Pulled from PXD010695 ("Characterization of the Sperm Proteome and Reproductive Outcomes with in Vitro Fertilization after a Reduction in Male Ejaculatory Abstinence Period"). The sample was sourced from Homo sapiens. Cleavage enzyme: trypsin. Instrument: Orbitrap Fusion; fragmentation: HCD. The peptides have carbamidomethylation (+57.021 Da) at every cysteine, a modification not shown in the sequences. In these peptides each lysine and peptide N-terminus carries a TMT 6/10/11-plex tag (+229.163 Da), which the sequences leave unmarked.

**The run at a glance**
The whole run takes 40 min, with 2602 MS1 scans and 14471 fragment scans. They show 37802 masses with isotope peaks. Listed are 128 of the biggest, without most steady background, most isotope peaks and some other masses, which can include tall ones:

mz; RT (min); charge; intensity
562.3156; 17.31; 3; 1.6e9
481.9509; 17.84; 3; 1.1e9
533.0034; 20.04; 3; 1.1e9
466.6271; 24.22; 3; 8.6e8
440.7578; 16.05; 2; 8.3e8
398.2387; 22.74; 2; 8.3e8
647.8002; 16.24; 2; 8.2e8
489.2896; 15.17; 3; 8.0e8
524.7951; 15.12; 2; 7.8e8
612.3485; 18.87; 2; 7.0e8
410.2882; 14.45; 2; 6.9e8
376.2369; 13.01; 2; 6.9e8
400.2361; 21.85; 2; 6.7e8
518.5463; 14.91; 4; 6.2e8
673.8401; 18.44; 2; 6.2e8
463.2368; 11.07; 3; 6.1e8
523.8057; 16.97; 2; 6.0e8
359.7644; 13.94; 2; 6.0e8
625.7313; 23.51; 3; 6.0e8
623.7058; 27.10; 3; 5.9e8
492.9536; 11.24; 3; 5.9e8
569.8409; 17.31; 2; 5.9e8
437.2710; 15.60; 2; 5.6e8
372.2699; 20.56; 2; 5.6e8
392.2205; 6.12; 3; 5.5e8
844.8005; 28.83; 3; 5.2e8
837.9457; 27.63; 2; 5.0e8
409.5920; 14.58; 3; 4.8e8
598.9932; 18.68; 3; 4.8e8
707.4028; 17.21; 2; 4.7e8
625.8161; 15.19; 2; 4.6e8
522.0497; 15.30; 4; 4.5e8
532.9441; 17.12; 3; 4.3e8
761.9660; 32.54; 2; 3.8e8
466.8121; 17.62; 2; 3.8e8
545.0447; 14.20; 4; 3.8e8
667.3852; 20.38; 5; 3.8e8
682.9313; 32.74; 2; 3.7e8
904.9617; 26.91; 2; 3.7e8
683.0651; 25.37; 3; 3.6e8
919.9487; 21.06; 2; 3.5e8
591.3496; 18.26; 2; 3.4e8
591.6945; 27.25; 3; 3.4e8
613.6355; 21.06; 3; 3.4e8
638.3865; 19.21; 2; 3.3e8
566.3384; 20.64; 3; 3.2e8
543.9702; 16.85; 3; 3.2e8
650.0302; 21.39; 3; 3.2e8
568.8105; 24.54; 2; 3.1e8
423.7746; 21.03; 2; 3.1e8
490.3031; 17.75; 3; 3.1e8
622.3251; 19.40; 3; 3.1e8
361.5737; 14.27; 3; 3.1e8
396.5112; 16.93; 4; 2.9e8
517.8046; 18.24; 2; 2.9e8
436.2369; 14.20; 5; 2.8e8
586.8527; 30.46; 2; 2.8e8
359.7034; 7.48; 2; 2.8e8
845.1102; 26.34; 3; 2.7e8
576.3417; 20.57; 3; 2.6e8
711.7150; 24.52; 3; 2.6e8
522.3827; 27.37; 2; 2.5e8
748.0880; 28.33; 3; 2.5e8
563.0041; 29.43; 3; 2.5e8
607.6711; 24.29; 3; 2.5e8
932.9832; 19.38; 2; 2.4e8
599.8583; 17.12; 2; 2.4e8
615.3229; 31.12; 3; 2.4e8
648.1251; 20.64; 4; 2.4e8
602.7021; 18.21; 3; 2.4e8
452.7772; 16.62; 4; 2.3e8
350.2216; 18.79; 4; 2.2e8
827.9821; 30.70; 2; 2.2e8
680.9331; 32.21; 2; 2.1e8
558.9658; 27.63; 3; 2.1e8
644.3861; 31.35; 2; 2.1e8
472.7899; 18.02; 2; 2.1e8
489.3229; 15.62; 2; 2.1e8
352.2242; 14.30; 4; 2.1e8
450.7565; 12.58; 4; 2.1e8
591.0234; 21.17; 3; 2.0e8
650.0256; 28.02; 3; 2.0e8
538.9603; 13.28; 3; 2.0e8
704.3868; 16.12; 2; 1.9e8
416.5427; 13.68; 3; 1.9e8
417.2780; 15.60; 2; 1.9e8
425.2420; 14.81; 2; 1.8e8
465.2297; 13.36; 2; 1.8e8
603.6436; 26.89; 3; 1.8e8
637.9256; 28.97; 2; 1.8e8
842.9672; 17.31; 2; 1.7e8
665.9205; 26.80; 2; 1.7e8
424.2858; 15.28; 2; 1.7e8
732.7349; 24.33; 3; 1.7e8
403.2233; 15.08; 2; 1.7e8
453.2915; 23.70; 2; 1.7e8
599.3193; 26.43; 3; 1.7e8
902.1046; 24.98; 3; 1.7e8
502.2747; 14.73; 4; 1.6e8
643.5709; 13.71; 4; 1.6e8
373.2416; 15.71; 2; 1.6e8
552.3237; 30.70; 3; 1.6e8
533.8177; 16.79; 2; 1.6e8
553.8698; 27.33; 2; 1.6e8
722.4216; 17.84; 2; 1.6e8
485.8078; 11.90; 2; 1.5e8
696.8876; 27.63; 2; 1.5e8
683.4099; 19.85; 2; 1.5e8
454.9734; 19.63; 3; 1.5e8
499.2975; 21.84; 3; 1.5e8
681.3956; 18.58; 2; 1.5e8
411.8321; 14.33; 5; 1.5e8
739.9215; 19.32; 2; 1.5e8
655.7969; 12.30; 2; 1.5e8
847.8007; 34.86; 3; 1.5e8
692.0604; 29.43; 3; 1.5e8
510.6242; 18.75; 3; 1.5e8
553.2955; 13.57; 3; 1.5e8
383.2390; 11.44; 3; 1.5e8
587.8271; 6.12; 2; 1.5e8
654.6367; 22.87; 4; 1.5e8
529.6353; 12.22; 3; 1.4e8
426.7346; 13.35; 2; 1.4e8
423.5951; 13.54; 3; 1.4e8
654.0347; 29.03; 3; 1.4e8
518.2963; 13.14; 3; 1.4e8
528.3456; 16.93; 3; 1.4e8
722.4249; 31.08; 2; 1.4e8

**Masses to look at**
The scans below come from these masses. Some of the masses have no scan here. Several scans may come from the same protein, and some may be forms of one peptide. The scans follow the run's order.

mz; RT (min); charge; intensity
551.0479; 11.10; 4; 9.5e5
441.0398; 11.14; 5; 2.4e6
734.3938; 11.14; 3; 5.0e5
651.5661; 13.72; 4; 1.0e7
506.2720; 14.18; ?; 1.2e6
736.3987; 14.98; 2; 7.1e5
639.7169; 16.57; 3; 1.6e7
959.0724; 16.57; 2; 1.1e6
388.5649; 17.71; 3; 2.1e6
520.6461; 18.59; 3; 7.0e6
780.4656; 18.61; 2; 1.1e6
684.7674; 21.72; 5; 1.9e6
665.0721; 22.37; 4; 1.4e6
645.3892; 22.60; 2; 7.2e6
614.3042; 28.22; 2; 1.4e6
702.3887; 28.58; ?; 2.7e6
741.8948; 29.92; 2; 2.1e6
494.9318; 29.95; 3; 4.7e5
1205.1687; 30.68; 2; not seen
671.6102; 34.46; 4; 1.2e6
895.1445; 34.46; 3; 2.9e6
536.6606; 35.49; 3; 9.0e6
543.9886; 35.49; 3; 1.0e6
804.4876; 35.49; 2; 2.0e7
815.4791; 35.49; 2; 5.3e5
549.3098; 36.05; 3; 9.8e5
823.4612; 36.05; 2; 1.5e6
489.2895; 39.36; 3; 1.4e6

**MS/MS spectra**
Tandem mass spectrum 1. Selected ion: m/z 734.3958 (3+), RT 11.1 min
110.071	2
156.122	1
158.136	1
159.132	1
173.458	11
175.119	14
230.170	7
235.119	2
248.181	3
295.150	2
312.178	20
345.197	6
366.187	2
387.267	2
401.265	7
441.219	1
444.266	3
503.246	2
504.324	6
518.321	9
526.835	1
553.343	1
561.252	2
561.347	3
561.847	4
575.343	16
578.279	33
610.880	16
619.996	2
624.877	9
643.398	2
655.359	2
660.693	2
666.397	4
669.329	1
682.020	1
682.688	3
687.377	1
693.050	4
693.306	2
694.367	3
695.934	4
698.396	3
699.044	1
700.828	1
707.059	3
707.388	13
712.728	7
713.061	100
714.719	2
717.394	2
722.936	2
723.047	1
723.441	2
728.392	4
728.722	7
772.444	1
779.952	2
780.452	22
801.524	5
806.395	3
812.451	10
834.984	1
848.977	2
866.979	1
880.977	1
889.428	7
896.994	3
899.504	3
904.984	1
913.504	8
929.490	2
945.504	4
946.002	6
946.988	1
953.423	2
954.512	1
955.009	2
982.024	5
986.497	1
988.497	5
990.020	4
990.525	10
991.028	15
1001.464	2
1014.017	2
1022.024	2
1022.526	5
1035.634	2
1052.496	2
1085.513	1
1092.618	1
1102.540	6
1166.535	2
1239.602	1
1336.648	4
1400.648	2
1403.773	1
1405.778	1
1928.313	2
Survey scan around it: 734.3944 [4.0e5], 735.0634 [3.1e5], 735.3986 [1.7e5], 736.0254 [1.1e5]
Annotated peaks:
175.12,y1
312.18,y2
441.22,y3
578.28,y4
693.31,y5
806.40,y6
953.42,y7
1052.50,y8
1166.54,y9
1400.65,y11
700.83,y11 2+
345.20,b1
444.27,b2
801.52,b3
401.27,b3 2+
1035.63,b5
518.32,b5 2+
575.34,b6 2+
624.88,b7 2+
698.40,b8 2+
812.45,b10 2+
880.98,b11 2+
945.50,b12 2+
295.15,y2-NH3
561.25,y4-NH3
889.43,y7-CH4SO
988.50,y8-CH4SO
1102.54,y9-CH4SO
1239.60,y10-CH4SO
1336.65,y11-CH4SO
713.06,parent-CH4SO 3+
728.39,parent-H2O 3+
728.72,parent-NH3 3+
110.07,H immonium
230.17,whole tag
946.00,b12 2+ isotope
Match: DVKPHNVM(+15.99)IDHEHR - 99%

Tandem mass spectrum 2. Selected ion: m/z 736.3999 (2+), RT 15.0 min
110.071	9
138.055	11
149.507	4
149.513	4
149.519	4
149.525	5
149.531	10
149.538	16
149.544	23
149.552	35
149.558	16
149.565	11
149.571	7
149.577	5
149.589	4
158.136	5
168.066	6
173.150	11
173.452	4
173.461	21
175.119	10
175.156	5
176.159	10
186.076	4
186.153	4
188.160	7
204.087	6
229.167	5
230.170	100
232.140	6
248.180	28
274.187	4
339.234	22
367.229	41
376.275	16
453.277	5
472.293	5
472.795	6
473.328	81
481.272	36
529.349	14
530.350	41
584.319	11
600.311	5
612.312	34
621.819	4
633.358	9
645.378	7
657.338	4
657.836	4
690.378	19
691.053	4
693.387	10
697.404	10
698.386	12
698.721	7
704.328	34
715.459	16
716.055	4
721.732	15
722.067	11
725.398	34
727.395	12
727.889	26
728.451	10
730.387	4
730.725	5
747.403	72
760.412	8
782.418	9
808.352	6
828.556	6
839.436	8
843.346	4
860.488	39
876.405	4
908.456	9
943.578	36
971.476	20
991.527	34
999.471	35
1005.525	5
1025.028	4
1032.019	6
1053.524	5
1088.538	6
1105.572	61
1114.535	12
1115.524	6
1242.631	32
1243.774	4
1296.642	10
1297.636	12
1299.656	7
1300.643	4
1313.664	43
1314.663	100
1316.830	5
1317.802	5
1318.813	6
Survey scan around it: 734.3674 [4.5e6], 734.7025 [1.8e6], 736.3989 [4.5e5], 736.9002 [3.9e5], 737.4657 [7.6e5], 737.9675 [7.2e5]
Annotated peaks:
376.28,y1
473.33,y2
633.36,y3
690.38,y4
747.40,y5
860.49,y6
991.53,y7
1105.57,y8
367.23,b1
481.27,b2
612.31,b3
725.40,b4
782.42,b5
839.44,b6
999.47,b7
1088.54,y8-NH3
339.23,a1
453.28,a2
584.32,a3
697.40,a4
971.48,a7
727.40,parent-H2O 2+
727.89,parent-NH3 2+
110.07,H immonium
230.17,whole tag
Match: HNMLGGCPK - 99%

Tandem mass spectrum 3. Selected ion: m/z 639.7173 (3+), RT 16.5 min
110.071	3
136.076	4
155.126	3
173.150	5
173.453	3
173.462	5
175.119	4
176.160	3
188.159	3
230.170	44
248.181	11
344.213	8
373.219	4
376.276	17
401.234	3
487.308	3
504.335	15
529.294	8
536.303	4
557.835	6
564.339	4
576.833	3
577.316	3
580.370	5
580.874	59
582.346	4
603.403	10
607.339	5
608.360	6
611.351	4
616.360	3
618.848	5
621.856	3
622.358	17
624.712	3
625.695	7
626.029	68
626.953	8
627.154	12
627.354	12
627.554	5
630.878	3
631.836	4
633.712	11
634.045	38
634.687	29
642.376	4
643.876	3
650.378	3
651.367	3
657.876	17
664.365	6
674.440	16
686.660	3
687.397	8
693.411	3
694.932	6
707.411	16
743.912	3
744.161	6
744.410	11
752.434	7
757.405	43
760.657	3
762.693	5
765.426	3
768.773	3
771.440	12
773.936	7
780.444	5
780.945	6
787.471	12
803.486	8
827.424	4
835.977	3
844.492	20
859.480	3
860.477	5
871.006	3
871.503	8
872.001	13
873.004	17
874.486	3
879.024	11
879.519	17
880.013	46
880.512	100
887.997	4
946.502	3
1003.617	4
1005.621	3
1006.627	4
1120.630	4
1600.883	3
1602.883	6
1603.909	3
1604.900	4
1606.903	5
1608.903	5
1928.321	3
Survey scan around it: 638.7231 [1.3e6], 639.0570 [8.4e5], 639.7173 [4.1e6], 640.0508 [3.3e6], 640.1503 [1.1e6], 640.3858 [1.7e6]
Annotated peaks:
376.28,y1
504.34,y2
603.40,y3
674.44,y4
803.49,y5
580.87,y6 2+
694.93,y8 2+
787.47,y10 2+
344.21,b1
401.23,b2
529.29,b3
642.38,b4
757.41,b5
557.84,b6 2+
622.36,b7 2+
657.88,b8 2+
707.41,b9 2+
771.44,b10 2+
487.31,y2-NH3
633.71,parent-H2O 3+
634.05,parent-NH3 3+
230.17,whole tag
Match: NGQIDKEAVQK - 99%

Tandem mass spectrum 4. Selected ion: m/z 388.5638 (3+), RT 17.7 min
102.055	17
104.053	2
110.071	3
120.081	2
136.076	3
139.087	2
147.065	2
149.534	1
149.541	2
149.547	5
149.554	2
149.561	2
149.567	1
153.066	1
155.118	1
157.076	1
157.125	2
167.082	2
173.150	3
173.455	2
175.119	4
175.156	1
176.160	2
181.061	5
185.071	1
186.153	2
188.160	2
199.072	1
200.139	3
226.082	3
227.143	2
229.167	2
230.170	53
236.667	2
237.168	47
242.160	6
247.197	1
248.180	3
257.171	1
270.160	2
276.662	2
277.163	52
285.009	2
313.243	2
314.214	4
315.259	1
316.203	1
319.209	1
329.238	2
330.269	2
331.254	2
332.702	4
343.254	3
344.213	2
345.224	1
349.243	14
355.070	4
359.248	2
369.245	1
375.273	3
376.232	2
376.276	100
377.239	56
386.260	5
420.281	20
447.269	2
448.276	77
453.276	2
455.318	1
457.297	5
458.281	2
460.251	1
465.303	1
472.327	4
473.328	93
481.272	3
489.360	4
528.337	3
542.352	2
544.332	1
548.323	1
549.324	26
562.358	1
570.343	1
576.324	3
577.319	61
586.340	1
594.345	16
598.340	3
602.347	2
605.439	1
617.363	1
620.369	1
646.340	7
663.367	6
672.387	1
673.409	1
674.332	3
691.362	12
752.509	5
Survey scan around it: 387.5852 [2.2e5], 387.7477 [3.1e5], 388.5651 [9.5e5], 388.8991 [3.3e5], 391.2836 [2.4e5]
Annotated peaks: none made
Match: not identified

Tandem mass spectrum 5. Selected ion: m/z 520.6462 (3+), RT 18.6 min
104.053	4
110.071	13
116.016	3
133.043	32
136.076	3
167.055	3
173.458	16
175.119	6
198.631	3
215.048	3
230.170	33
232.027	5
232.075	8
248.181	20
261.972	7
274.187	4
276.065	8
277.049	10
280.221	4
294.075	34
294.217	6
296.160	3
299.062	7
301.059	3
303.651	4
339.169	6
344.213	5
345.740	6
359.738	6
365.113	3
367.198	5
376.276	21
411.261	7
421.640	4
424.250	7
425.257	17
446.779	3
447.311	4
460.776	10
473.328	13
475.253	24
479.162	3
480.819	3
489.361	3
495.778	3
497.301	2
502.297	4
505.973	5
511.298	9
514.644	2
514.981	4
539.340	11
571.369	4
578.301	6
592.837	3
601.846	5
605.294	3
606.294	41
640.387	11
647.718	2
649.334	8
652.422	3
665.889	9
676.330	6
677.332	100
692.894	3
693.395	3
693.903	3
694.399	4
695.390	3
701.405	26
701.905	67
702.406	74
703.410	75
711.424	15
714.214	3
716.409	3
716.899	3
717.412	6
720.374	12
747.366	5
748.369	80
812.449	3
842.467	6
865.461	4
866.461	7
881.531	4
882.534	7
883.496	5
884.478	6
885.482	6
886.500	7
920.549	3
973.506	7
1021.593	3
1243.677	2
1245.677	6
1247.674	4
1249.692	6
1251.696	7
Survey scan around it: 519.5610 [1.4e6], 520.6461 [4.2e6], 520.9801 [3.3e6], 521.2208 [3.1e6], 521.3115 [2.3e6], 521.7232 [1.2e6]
Annotated peaks:
376.28,y1
539.34,y2
640.39,y3
711.42,y4
842.47,y5
973.51,y6
294.22,b1 2+
359.74,b2 2+
425.26,b3 2+
920.55,b4
460.78,b4 2+
1021.59,b5
511.30,b5 2+
592.84,b6 2+
694.40,y4-NH3
502.30,b5-H2O 2+
514.64,parent-H2O 3+
104.05,M immonium
136.08,Y immonium
230.17,whole tag
514.98,parent-H2O 3+ isotope
Match: KMMATYK - 90%

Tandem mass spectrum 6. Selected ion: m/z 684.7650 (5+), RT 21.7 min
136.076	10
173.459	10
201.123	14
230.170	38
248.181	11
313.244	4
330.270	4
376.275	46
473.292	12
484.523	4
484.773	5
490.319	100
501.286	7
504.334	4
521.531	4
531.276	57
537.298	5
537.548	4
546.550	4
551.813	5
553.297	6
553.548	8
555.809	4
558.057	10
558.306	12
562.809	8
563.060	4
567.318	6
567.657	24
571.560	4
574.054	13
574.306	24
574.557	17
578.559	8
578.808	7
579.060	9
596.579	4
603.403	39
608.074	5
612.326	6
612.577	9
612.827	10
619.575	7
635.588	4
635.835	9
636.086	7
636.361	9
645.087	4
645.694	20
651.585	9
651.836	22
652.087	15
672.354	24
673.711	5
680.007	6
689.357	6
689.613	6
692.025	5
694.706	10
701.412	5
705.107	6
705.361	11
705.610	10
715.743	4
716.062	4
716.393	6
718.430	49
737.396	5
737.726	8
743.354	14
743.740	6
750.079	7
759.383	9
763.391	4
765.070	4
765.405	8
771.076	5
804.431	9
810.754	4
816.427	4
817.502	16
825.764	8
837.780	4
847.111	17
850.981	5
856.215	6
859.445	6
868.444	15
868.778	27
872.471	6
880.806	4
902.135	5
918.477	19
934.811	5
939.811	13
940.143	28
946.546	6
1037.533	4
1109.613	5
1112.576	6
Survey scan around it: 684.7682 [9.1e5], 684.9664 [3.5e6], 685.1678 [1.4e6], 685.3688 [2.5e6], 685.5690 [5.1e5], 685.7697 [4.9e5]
Annotated peaks:
376.28,y1
490.32,y2
603.40,y3
718.43,y4
817.50,y5
946.55,y6
1109.61,y7
531.28,b2
743.35,b4
672.35,b8 2+
850.98,b9 2+
567.66,b9 3+
645.69,b11 3+
694.71,b12 3+
737.40,b13 3+
771.08,b14 3+
868.44,b16 3+
939.81,b18 3+
473.29,y2-NH3
136.08,Y immonium
230.17,whole tag
737.73,b13 3+ isotope
868.78,b16 3+ isotope
940.14,b18 3+ isotope
Match: WDPDKAGDKPHM(+15.99)QTYEVDLNK - 99%

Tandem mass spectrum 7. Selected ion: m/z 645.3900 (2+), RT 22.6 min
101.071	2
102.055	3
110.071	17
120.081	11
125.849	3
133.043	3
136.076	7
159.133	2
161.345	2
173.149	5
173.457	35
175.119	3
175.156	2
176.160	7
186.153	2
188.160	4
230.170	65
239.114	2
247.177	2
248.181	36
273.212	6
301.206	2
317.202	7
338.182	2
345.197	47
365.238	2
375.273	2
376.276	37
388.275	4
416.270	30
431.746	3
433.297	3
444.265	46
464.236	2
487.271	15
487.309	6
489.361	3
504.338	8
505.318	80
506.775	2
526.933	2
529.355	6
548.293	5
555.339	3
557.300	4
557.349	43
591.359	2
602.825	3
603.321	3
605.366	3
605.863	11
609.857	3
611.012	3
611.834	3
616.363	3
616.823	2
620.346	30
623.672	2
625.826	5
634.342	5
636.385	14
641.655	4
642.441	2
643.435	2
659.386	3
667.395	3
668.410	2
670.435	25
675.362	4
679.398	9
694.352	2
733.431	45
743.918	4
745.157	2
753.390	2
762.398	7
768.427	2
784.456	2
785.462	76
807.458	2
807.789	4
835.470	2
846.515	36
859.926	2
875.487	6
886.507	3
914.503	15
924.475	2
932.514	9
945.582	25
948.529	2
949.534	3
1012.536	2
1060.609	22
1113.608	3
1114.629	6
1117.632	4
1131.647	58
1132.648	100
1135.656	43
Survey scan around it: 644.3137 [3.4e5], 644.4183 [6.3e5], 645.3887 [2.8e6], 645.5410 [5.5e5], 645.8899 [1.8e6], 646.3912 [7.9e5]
Annotated peaks:
376.28,y1
505.32,y2
620.35,y3
733.43,y4
846.52,y5
945.58,y6
345.20,b1
444.27,b2
557.35,b3
670.44,b4
785.46,b5
914.50,b6
487.31,y2-H2O
603.32,y3-NH3
317.20,a1
416.27,a2
529.36,a3
642.44,a4
886.51,a6
636.39,parent-H2O 2+
102.06,E immonium
230.17,whole tag
Match: DVILDEK - 99%

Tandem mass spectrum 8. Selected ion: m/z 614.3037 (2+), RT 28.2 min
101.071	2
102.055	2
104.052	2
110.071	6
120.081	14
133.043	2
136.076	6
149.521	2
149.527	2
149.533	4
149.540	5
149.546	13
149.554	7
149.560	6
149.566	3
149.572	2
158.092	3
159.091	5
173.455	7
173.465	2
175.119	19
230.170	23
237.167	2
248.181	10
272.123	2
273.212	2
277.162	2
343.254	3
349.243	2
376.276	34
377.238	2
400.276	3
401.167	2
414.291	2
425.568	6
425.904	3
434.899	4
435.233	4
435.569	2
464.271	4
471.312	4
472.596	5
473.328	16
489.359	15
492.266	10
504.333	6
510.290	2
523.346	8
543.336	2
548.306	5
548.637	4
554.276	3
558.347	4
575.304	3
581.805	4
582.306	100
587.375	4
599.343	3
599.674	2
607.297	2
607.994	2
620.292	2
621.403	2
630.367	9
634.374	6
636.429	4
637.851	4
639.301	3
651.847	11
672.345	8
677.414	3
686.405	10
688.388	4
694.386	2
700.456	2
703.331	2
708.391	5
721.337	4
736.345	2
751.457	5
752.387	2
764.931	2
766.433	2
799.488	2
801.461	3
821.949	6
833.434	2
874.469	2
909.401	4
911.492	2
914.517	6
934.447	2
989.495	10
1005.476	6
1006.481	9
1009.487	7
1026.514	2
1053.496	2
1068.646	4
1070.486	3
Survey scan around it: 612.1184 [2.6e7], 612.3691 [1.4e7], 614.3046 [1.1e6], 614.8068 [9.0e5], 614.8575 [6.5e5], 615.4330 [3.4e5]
Annotated peaks:
175.12,y1
736.35,y5
377.24,b1
492.27,b2
639.30,b3
752.39,b4
1053.50,b6
158.09,y1-NH3
672.35,y5-CH4SO
575.30,b3-CH4SO
688.39,b4-CH4SO
874.47,b5-CH4SO
989.50,b6-CH4SO
349.24,a1
464.27,a2
582.31,parent-CH4SO 2+
104.05,M immonium
120.08,F immonium
159.09,W immonium
230.17,whole tag
Match: FDM(+15.99)IWDR - 90%

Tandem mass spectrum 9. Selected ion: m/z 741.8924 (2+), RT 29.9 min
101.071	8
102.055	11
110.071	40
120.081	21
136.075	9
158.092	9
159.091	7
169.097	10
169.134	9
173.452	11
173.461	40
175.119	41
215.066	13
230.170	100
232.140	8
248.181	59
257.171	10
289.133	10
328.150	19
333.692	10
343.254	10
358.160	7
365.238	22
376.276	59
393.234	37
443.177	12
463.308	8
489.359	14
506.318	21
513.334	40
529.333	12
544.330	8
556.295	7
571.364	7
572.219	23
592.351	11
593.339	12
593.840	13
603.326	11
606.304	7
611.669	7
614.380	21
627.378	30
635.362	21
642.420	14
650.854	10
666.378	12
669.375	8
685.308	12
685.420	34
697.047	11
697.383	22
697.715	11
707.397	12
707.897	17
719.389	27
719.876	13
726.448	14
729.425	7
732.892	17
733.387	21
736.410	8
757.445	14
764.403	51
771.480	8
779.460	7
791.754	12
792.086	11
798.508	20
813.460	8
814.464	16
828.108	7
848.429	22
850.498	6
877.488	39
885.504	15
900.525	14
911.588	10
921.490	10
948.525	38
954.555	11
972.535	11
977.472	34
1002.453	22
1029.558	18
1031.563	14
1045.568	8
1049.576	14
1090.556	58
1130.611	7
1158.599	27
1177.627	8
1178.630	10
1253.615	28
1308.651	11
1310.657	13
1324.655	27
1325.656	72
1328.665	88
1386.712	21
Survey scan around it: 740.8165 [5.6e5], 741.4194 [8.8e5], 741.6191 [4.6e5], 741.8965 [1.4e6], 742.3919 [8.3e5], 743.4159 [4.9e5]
Annotated peaks:
175.12,y1
606.30,y5
719.39,y6
848.43,y7
977.47,y8
1090.56,y9
393.23,b1
506.32,b2
635.36,b3
764.40,b4
877.49,b5
948.53,b6
1049.58,b7
1177.63,b8
158.09,y1-NH3
289.13,y2-NH3
1031.56,b7-H2O
365.24,a1
736.41,a4
732.89,parent-H2O 2+
733.39,parent-NH3 2+
101.07,Q immonium
102.06,E immonium
136.08,Y immonium
230.17,whole tag
1178.63,b8 isotope
Match: YLEEIATQMR - 99%

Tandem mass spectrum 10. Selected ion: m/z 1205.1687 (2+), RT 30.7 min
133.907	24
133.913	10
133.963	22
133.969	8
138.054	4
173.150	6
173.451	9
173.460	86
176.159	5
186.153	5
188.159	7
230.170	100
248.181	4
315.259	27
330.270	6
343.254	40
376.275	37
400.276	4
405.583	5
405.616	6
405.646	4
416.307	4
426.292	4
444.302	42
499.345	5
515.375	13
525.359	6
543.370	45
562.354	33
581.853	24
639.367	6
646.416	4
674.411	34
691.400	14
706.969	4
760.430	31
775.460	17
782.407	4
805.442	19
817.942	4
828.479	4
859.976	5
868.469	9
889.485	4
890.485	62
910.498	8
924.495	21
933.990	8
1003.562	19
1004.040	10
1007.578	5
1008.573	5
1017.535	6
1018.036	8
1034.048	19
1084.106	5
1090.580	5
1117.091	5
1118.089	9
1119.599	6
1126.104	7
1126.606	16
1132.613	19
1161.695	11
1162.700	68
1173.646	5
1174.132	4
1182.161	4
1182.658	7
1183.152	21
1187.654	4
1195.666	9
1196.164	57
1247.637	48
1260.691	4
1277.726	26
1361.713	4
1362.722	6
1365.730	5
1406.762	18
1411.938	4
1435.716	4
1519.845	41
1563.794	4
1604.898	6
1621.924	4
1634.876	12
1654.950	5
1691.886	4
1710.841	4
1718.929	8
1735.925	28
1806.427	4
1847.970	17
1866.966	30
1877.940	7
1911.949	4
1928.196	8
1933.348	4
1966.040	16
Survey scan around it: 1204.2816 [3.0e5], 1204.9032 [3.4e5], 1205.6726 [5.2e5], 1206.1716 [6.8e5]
Annotated peaks:
376.28,y1
562.35,y2
691.40,y3
805.44,y4
1162.70,y5
1277.73,y6
1406.76,y7
1519.85,y8
760.43,y8 2+
1634.88,y9
817.94,y9 2+
1735.93,y10
868.47,y10 2+
1866.97,y11
933.99,y11 2+
1966.04,y12
1034.05,y13 2+
343.25,b1
444.30,b2
543.37,b3
674.41,b4
775.46,b5
890.49,b6
1003.56,b7
1132.61,b8
1247.64,b9
1604.90,b10
1718.93,b11
859.98,b11 2+
1847.97,b12
924.50,b12 2+
1017.54,b13 2+
1260.69,y6-NH3
426.29,b2-H2O
525.36,b3-H2O
315.26,a1
416.31,a2
515.38,a3
646.42,a4
1196.16,parent-H2O 2+
230.17,whole tag
1018.04,b13 2+ isotope
Match: LTVMTDLEDKNEWK - 99%

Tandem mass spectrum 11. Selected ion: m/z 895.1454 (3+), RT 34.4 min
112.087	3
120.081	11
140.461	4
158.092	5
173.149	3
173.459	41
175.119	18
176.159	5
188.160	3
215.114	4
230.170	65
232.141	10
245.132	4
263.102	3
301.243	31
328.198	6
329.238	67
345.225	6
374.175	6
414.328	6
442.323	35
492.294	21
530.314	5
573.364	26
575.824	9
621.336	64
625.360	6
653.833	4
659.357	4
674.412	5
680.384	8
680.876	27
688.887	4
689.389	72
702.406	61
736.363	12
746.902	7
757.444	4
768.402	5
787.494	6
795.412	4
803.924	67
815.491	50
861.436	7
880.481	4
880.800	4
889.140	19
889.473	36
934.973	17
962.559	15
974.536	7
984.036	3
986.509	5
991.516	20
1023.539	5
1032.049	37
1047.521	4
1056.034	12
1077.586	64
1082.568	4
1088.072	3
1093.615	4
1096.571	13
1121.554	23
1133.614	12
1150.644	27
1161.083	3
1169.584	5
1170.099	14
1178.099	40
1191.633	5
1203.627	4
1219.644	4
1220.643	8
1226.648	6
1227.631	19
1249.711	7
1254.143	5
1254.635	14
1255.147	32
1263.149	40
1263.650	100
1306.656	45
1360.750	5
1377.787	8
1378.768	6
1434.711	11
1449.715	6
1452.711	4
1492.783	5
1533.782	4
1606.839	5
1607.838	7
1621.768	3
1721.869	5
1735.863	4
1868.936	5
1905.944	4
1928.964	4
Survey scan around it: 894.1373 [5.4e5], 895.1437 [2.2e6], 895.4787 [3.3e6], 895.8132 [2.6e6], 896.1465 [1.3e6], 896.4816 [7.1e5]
Annotated peaks:
175.12,y1
232.14,y2
345.23,y3
492.29,y4
621.34,y5
736.36,y6
1093.62,y7
1150.64,y8
575.82,y8 2+
1249.71,y9
625.36,y9 2+
689.39,y10 2+
746.90,y11 2+
1606.84,y12
803.92,y12 2+
1721.87,y13
861.44,y13 2+
1868.94,y14
934.97,y14 2+
991.52,y15 2+
1056.03,y16 2+
1121.55,y17 2+
1178.10,y18 2+
329.24,b1
442.32,b2
573.36,b3
702.41,b4
815.49,b5
962.56,b6
1077.59,b7
1191.63,b8
1306.66,b9
1434.71,b10
1533.78,b11
974.54,b13 2+
1032.05,b14 2+
1096.57,b15 2+
1170.10,b16 2+
1226.65,b17 2+
1255.15,b18 2+
158.09,y1-NH3
215.11,y2-NH3
328.20,y3-NH3
1133.61,y8-NH3
1360.75,y10-NH3
680.38,y10-H2O 2+
680.88,y10-NH3 2+
795.41,y12-NH3 2+
1047.52,y16-NH3 2+
1169.58,y18-NH3 2+
1023.54,b14-NH3 2+
301.24,a1
414.33,a2
674.41,a4
787.49,a5
889.14,parent-H2O 3+
889.47,parent-NH3 3+
245.13,IM internal
263.10,FD internal
374.18,IME internal
530.31,GKD internal
659.36,GKDE internal
112.09,R-NH3 immonium
120.08,F immonium
230.17,whole tag
1607.84,y12 isotope
Match: VIMELFDNDQVGKDEFLGR - 99%

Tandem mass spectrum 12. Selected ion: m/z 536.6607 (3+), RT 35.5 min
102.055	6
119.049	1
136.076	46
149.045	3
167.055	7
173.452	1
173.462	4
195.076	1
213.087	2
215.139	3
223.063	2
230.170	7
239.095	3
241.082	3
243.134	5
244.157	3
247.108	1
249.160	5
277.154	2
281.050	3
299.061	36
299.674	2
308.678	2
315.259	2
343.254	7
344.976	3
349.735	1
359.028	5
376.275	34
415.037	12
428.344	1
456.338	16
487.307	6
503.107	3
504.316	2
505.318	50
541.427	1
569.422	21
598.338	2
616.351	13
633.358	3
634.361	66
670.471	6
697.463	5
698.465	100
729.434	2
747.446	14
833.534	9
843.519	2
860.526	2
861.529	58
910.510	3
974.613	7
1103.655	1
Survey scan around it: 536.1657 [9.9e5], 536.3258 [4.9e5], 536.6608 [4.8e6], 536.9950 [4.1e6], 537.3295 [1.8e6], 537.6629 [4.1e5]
Annotated peaks:
376.28,y1
505.32,y2
634.36,y3
747.45,y4
910.51,y5
633.36,y8 2+
343.25,b1
456.34,b2
569.42,b3
698.47,b4
861.53,b5
974.61,b6
1103.66,b7
487.31,y2-H2O
244.16,y2-H2O 2+
616.35,y3-H2O
308.68,y3-H2O 2+
729.43,y4-H2O
843.52,b5-H2O
315.26,a1
428.34,a2
541.43,a3
670.47,a4
833.53,a5
215.14,LE-CO internal
243.13,LE internal
249.16,YL-CO internal
277.15,YL internal
102.06,E immonium
136.08,Y immonium
230.17,whole tag
Match: LLLEYLEEK - 99%

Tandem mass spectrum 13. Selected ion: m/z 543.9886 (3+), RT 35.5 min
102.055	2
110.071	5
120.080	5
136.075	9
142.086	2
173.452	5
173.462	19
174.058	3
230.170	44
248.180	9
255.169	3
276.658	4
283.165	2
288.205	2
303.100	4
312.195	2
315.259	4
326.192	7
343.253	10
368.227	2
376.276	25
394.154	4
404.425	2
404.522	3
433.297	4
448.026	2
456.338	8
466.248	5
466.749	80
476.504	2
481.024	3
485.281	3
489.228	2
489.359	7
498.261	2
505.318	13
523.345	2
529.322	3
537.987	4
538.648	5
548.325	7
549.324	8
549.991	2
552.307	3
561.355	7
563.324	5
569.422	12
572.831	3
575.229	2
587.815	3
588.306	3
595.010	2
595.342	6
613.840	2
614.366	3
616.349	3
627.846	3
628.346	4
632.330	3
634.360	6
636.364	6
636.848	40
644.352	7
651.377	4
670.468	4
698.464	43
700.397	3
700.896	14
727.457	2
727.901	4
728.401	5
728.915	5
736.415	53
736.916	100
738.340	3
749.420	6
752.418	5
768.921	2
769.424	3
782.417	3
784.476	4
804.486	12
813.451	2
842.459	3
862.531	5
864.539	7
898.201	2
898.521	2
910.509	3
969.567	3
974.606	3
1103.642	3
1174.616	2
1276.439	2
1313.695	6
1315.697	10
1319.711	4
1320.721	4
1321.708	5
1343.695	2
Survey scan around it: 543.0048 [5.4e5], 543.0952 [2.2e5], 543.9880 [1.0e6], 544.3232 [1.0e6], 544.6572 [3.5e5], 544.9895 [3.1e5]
Against scan 12, this peptide measures about 21.98 Da heavier. Recurring here: that scan's b1, b2, b3, b4, b6, y1 and y2. Shifted by that mass, divided by the ion's charge: that scan's y4 to 769.42, y8 2+ to 644.35.
Annotated peaks:
376.28,y1
505.32,y2
769.42,y4
466.75,y5 2+
1174.62,y7
587.82,y7 2+
644.35,y8 2+
343.25,b1
456.34,b2
569.42,b3
698.46,b4
974.61,b6
315.26,a1
670.47,a4
537.99,parent-H2O 3+
102.06,E immonium
136.08,Y immonium
230.17,whole tag
Match: LLLEYLEEK with a sodium ion in place of a proton (+21.982 Da); the site is not settled - 90%

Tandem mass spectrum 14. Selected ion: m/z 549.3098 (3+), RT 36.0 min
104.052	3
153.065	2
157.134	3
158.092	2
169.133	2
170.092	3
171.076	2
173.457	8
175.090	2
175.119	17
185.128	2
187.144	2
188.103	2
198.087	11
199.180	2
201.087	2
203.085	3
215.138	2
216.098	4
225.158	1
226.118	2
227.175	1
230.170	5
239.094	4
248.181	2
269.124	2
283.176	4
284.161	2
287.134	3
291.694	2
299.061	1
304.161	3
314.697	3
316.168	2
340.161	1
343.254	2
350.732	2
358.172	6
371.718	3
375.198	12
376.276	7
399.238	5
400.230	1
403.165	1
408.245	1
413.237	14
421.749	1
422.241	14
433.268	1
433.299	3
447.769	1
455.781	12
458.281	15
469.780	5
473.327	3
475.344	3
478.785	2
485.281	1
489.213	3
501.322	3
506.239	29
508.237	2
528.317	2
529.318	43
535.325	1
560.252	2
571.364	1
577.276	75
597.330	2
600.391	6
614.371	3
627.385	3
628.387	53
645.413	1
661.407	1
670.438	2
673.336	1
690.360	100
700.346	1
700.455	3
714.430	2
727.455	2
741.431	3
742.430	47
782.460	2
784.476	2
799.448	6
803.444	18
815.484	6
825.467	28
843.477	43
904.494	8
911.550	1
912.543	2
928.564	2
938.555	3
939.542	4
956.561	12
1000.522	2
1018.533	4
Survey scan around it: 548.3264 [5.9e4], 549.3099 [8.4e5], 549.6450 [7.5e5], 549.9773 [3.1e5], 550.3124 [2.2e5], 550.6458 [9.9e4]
Annotated peaks:
175.12,y1
304.16,y2
375.20,y3
188.10,y3 2+
506.24,y4
577.28,y5
690.36,y6
803.44,y7
904.49,y8
1018.53,y9
343.25,b1
458.28,b2
529.32,b3
628.39,b4
742.43,b5
843.48,b6
956.56,b7
158.09,y1-NH3
287.13,y2-NH3
358.17,y3-NH3
489.21,y4-NH3
560.25,y5-NH3
673.34,y6-NH3
1000.52,y9-H2O
825.47,b6-H2O
938.56,b7-H2O
939.54,b7-NH3
501.32,a3
600.39,a4
714.43,a5
815.48,a6
928.56,a7
157.13,LA-CO internal
175.09,AM-CO internal
185.13,LA internal
187.14,TL-CO internal
198.09,NT-H2O internal
199.18,LL-CO internal
201.09,AE internal
203.09,AM internal
215.14,TL internal
216.10,NT internal
227.18,LL internal
316.17,LAM internal
403.17,AMAE internal
104.05,M immonium
230.17,whole tag
Match: LDAVNTLLAMAER - 99%

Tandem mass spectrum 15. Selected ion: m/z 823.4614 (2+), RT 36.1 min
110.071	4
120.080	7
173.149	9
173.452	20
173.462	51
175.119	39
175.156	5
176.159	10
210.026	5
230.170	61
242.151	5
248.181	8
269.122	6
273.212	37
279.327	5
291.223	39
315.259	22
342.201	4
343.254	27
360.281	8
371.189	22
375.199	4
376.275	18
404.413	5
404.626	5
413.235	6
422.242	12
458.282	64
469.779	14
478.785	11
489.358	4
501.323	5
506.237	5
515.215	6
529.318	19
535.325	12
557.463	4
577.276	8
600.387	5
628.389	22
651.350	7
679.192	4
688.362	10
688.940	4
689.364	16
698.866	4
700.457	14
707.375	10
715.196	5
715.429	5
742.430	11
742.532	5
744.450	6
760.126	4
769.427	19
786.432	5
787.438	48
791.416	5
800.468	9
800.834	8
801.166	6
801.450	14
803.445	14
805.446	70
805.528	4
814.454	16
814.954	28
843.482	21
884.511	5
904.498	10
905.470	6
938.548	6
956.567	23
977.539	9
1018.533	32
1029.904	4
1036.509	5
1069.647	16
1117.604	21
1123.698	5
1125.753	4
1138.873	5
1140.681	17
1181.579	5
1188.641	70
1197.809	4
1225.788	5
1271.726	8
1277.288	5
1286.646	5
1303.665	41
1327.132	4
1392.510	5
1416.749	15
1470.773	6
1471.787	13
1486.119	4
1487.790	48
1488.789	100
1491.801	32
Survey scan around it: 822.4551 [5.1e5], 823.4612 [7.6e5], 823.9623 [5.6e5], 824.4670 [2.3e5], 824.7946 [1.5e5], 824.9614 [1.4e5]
Same neutral mass as scan 14, at another charge and at about the same time. Recurring here: scan 14's b7, y1, y3, y4, y5, y7, y8 and y9.
Annotated peaks:
175.12,y1
375.20,y3
506.24,y4
577.28,y5
803.45,y7
904.50,y8
1018.53,y9
1117.60,y10
1188.64,y11
1303.67,y12
343.25,b1
458.28,b2
529.32,b3
628.39,b4
742.43,b5
843.48,b6
956.57,b7
1069.65,b8
1140.68,b9
1271.73,b10
1286.65,y12-NH3
938.55,b7-H2O
315.26,a1
501.32,a3
814.45,parent-H2O 2+
814.95,parent-NH3 2+
230.17,whole tag
Match: LDAVNTLLAMAER - 99%

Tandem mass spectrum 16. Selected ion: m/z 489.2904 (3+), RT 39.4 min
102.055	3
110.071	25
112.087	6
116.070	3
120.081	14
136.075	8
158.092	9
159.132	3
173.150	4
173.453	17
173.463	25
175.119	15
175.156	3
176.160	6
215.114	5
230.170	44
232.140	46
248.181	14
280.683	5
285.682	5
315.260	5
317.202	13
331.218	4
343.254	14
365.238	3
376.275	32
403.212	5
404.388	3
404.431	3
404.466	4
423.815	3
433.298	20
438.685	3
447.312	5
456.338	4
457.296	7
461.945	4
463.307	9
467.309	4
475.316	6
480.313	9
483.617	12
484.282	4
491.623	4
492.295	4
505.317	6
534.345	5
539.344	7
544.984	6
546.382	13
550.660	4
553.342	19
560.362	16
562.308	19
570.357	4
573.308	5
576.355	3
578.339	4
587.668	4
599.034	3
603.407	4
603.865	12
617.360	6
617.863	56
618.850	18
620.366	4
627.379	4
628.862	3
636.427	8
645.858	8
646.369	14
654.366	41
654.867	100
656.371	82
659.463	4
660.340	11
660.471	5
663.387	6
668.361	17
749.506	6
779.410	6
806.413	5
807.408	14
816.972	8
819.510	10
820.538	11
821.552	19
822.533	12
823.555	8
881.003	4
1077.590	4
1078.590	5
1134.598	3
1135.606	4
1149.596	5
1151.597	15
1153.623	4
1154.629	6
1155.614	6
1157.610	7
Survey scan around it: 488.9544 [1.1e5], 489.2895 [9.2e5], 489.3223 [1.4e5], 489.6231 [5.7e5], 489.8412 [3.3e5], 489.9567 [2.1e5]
Annotated peaks: none made
Match: unidentified

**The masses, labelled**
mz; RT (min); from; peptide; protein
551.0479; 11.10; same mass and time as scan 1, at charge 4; DVKPHNVM(+15.99)IDHEHR; CSNK2A1 (or a close relative)
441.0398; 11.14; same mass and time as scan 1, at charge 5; DVKPHNVM(+15.99)IDHEHR; CSNK2A1 (or a close relative)
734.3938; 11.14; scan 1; DVKPHNVM(+15.99)IDHEHR; CSNK2A1 (or a close relative)
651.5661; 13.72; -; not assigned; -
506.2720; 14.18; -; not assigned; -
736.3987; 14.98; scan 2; HNMLGGCPK; Glutathione S-transferase class-mu 26 kDa isozyme (P08515)
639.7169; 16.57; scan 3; NGQIDKEAVQK; PFKP
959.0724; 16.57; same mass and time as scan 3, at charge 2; NGQIDKEAVQK; PFKP
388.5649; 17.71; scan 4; not assigned; -
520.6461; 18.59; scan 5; KMMATYK; SDHB
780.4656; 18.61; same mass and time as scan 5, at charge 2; KMMATYK; SDHB
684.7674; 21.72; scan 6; WDPDKAGDKPHM(+15.99)QTYEVDLNK; SDHB
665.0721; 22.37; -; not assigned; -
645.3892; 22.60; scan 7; DVILDEK; MYOF
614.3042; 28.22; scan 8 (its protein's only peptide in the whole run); FDM(+15.99)IWDR; TPMT (rests on one peptide)
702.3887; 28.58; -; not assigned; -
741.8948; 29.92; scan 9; YLEEIATQMR; PFKP
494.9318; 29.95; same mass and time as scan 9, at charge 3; YLEEIATQMR; PFKP
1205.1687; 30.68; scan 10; LTVMTDLEDKNEWK; LMAN2
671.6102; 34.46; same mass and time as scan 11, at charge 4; VIMELFDNDQVGKDEFLGR; MYOF
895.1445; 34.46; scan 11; VIMELFDNDQVGKDEFLGR; MYOF
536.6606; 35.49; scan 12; LLLEYLEEK; Glutathione S-transferase class-mu 26 kDa isozyme (P08515)
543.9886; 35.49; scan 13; LLLEYLEEK plus a sodium ion in place of a proton (+21.982 Da), site not determined; Glutathione S-transferase class-mu 26 kDa isozyme (P08515)
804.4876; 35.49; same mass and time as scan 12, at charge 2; LLLEYLEEK; Glutathione S-transferase class-mu 26 kDa isozyme (P08515)
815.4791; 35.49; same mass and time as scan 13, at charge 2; LLLEYLEEK and a sodium ion in place of a proton (+21.982 Da), position not fixed by the fragments; Glutathione S-transferase class-mu 26 kDa isozyme (P08515)
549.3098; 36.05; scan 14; LDAVNTLLAMAER; MYOF
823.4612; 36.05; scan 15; LDAVNTLLAMAER; MYOF
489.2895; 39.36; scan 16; not assigned; -

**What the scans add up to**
- Scans 2, 12 and 13: 2 peptides of Glutathione S-transferase class-mu 26 kDa isozyme (P08515, Schistosoma japonicum). These scans cover residues 19-27 and 79-87 of its 218 residues.
- Scans 3 and 9: 2 peptides of ATP-dependent 6-phosphofructokinase, platelet type (PFKP, Q01813). These scans cover residues 151-161 and 487-496 of its 784 residues.
- Scans 5 and 6: 2 peptides of Succinate dehydrogenase [ubiquinone] iron-sulfur subunit, mitochondrial (SDHB, P21912). These scans cover residues 47-67 and 268-274 of its 280 residues.
- Scans 7, 11, 14 and 15: 3 peptides of Myoferlin (MYOF, Q9NZM1). These scans cover residues 654-666, 1211-1229 and 1799-1805 of its 2061 residues.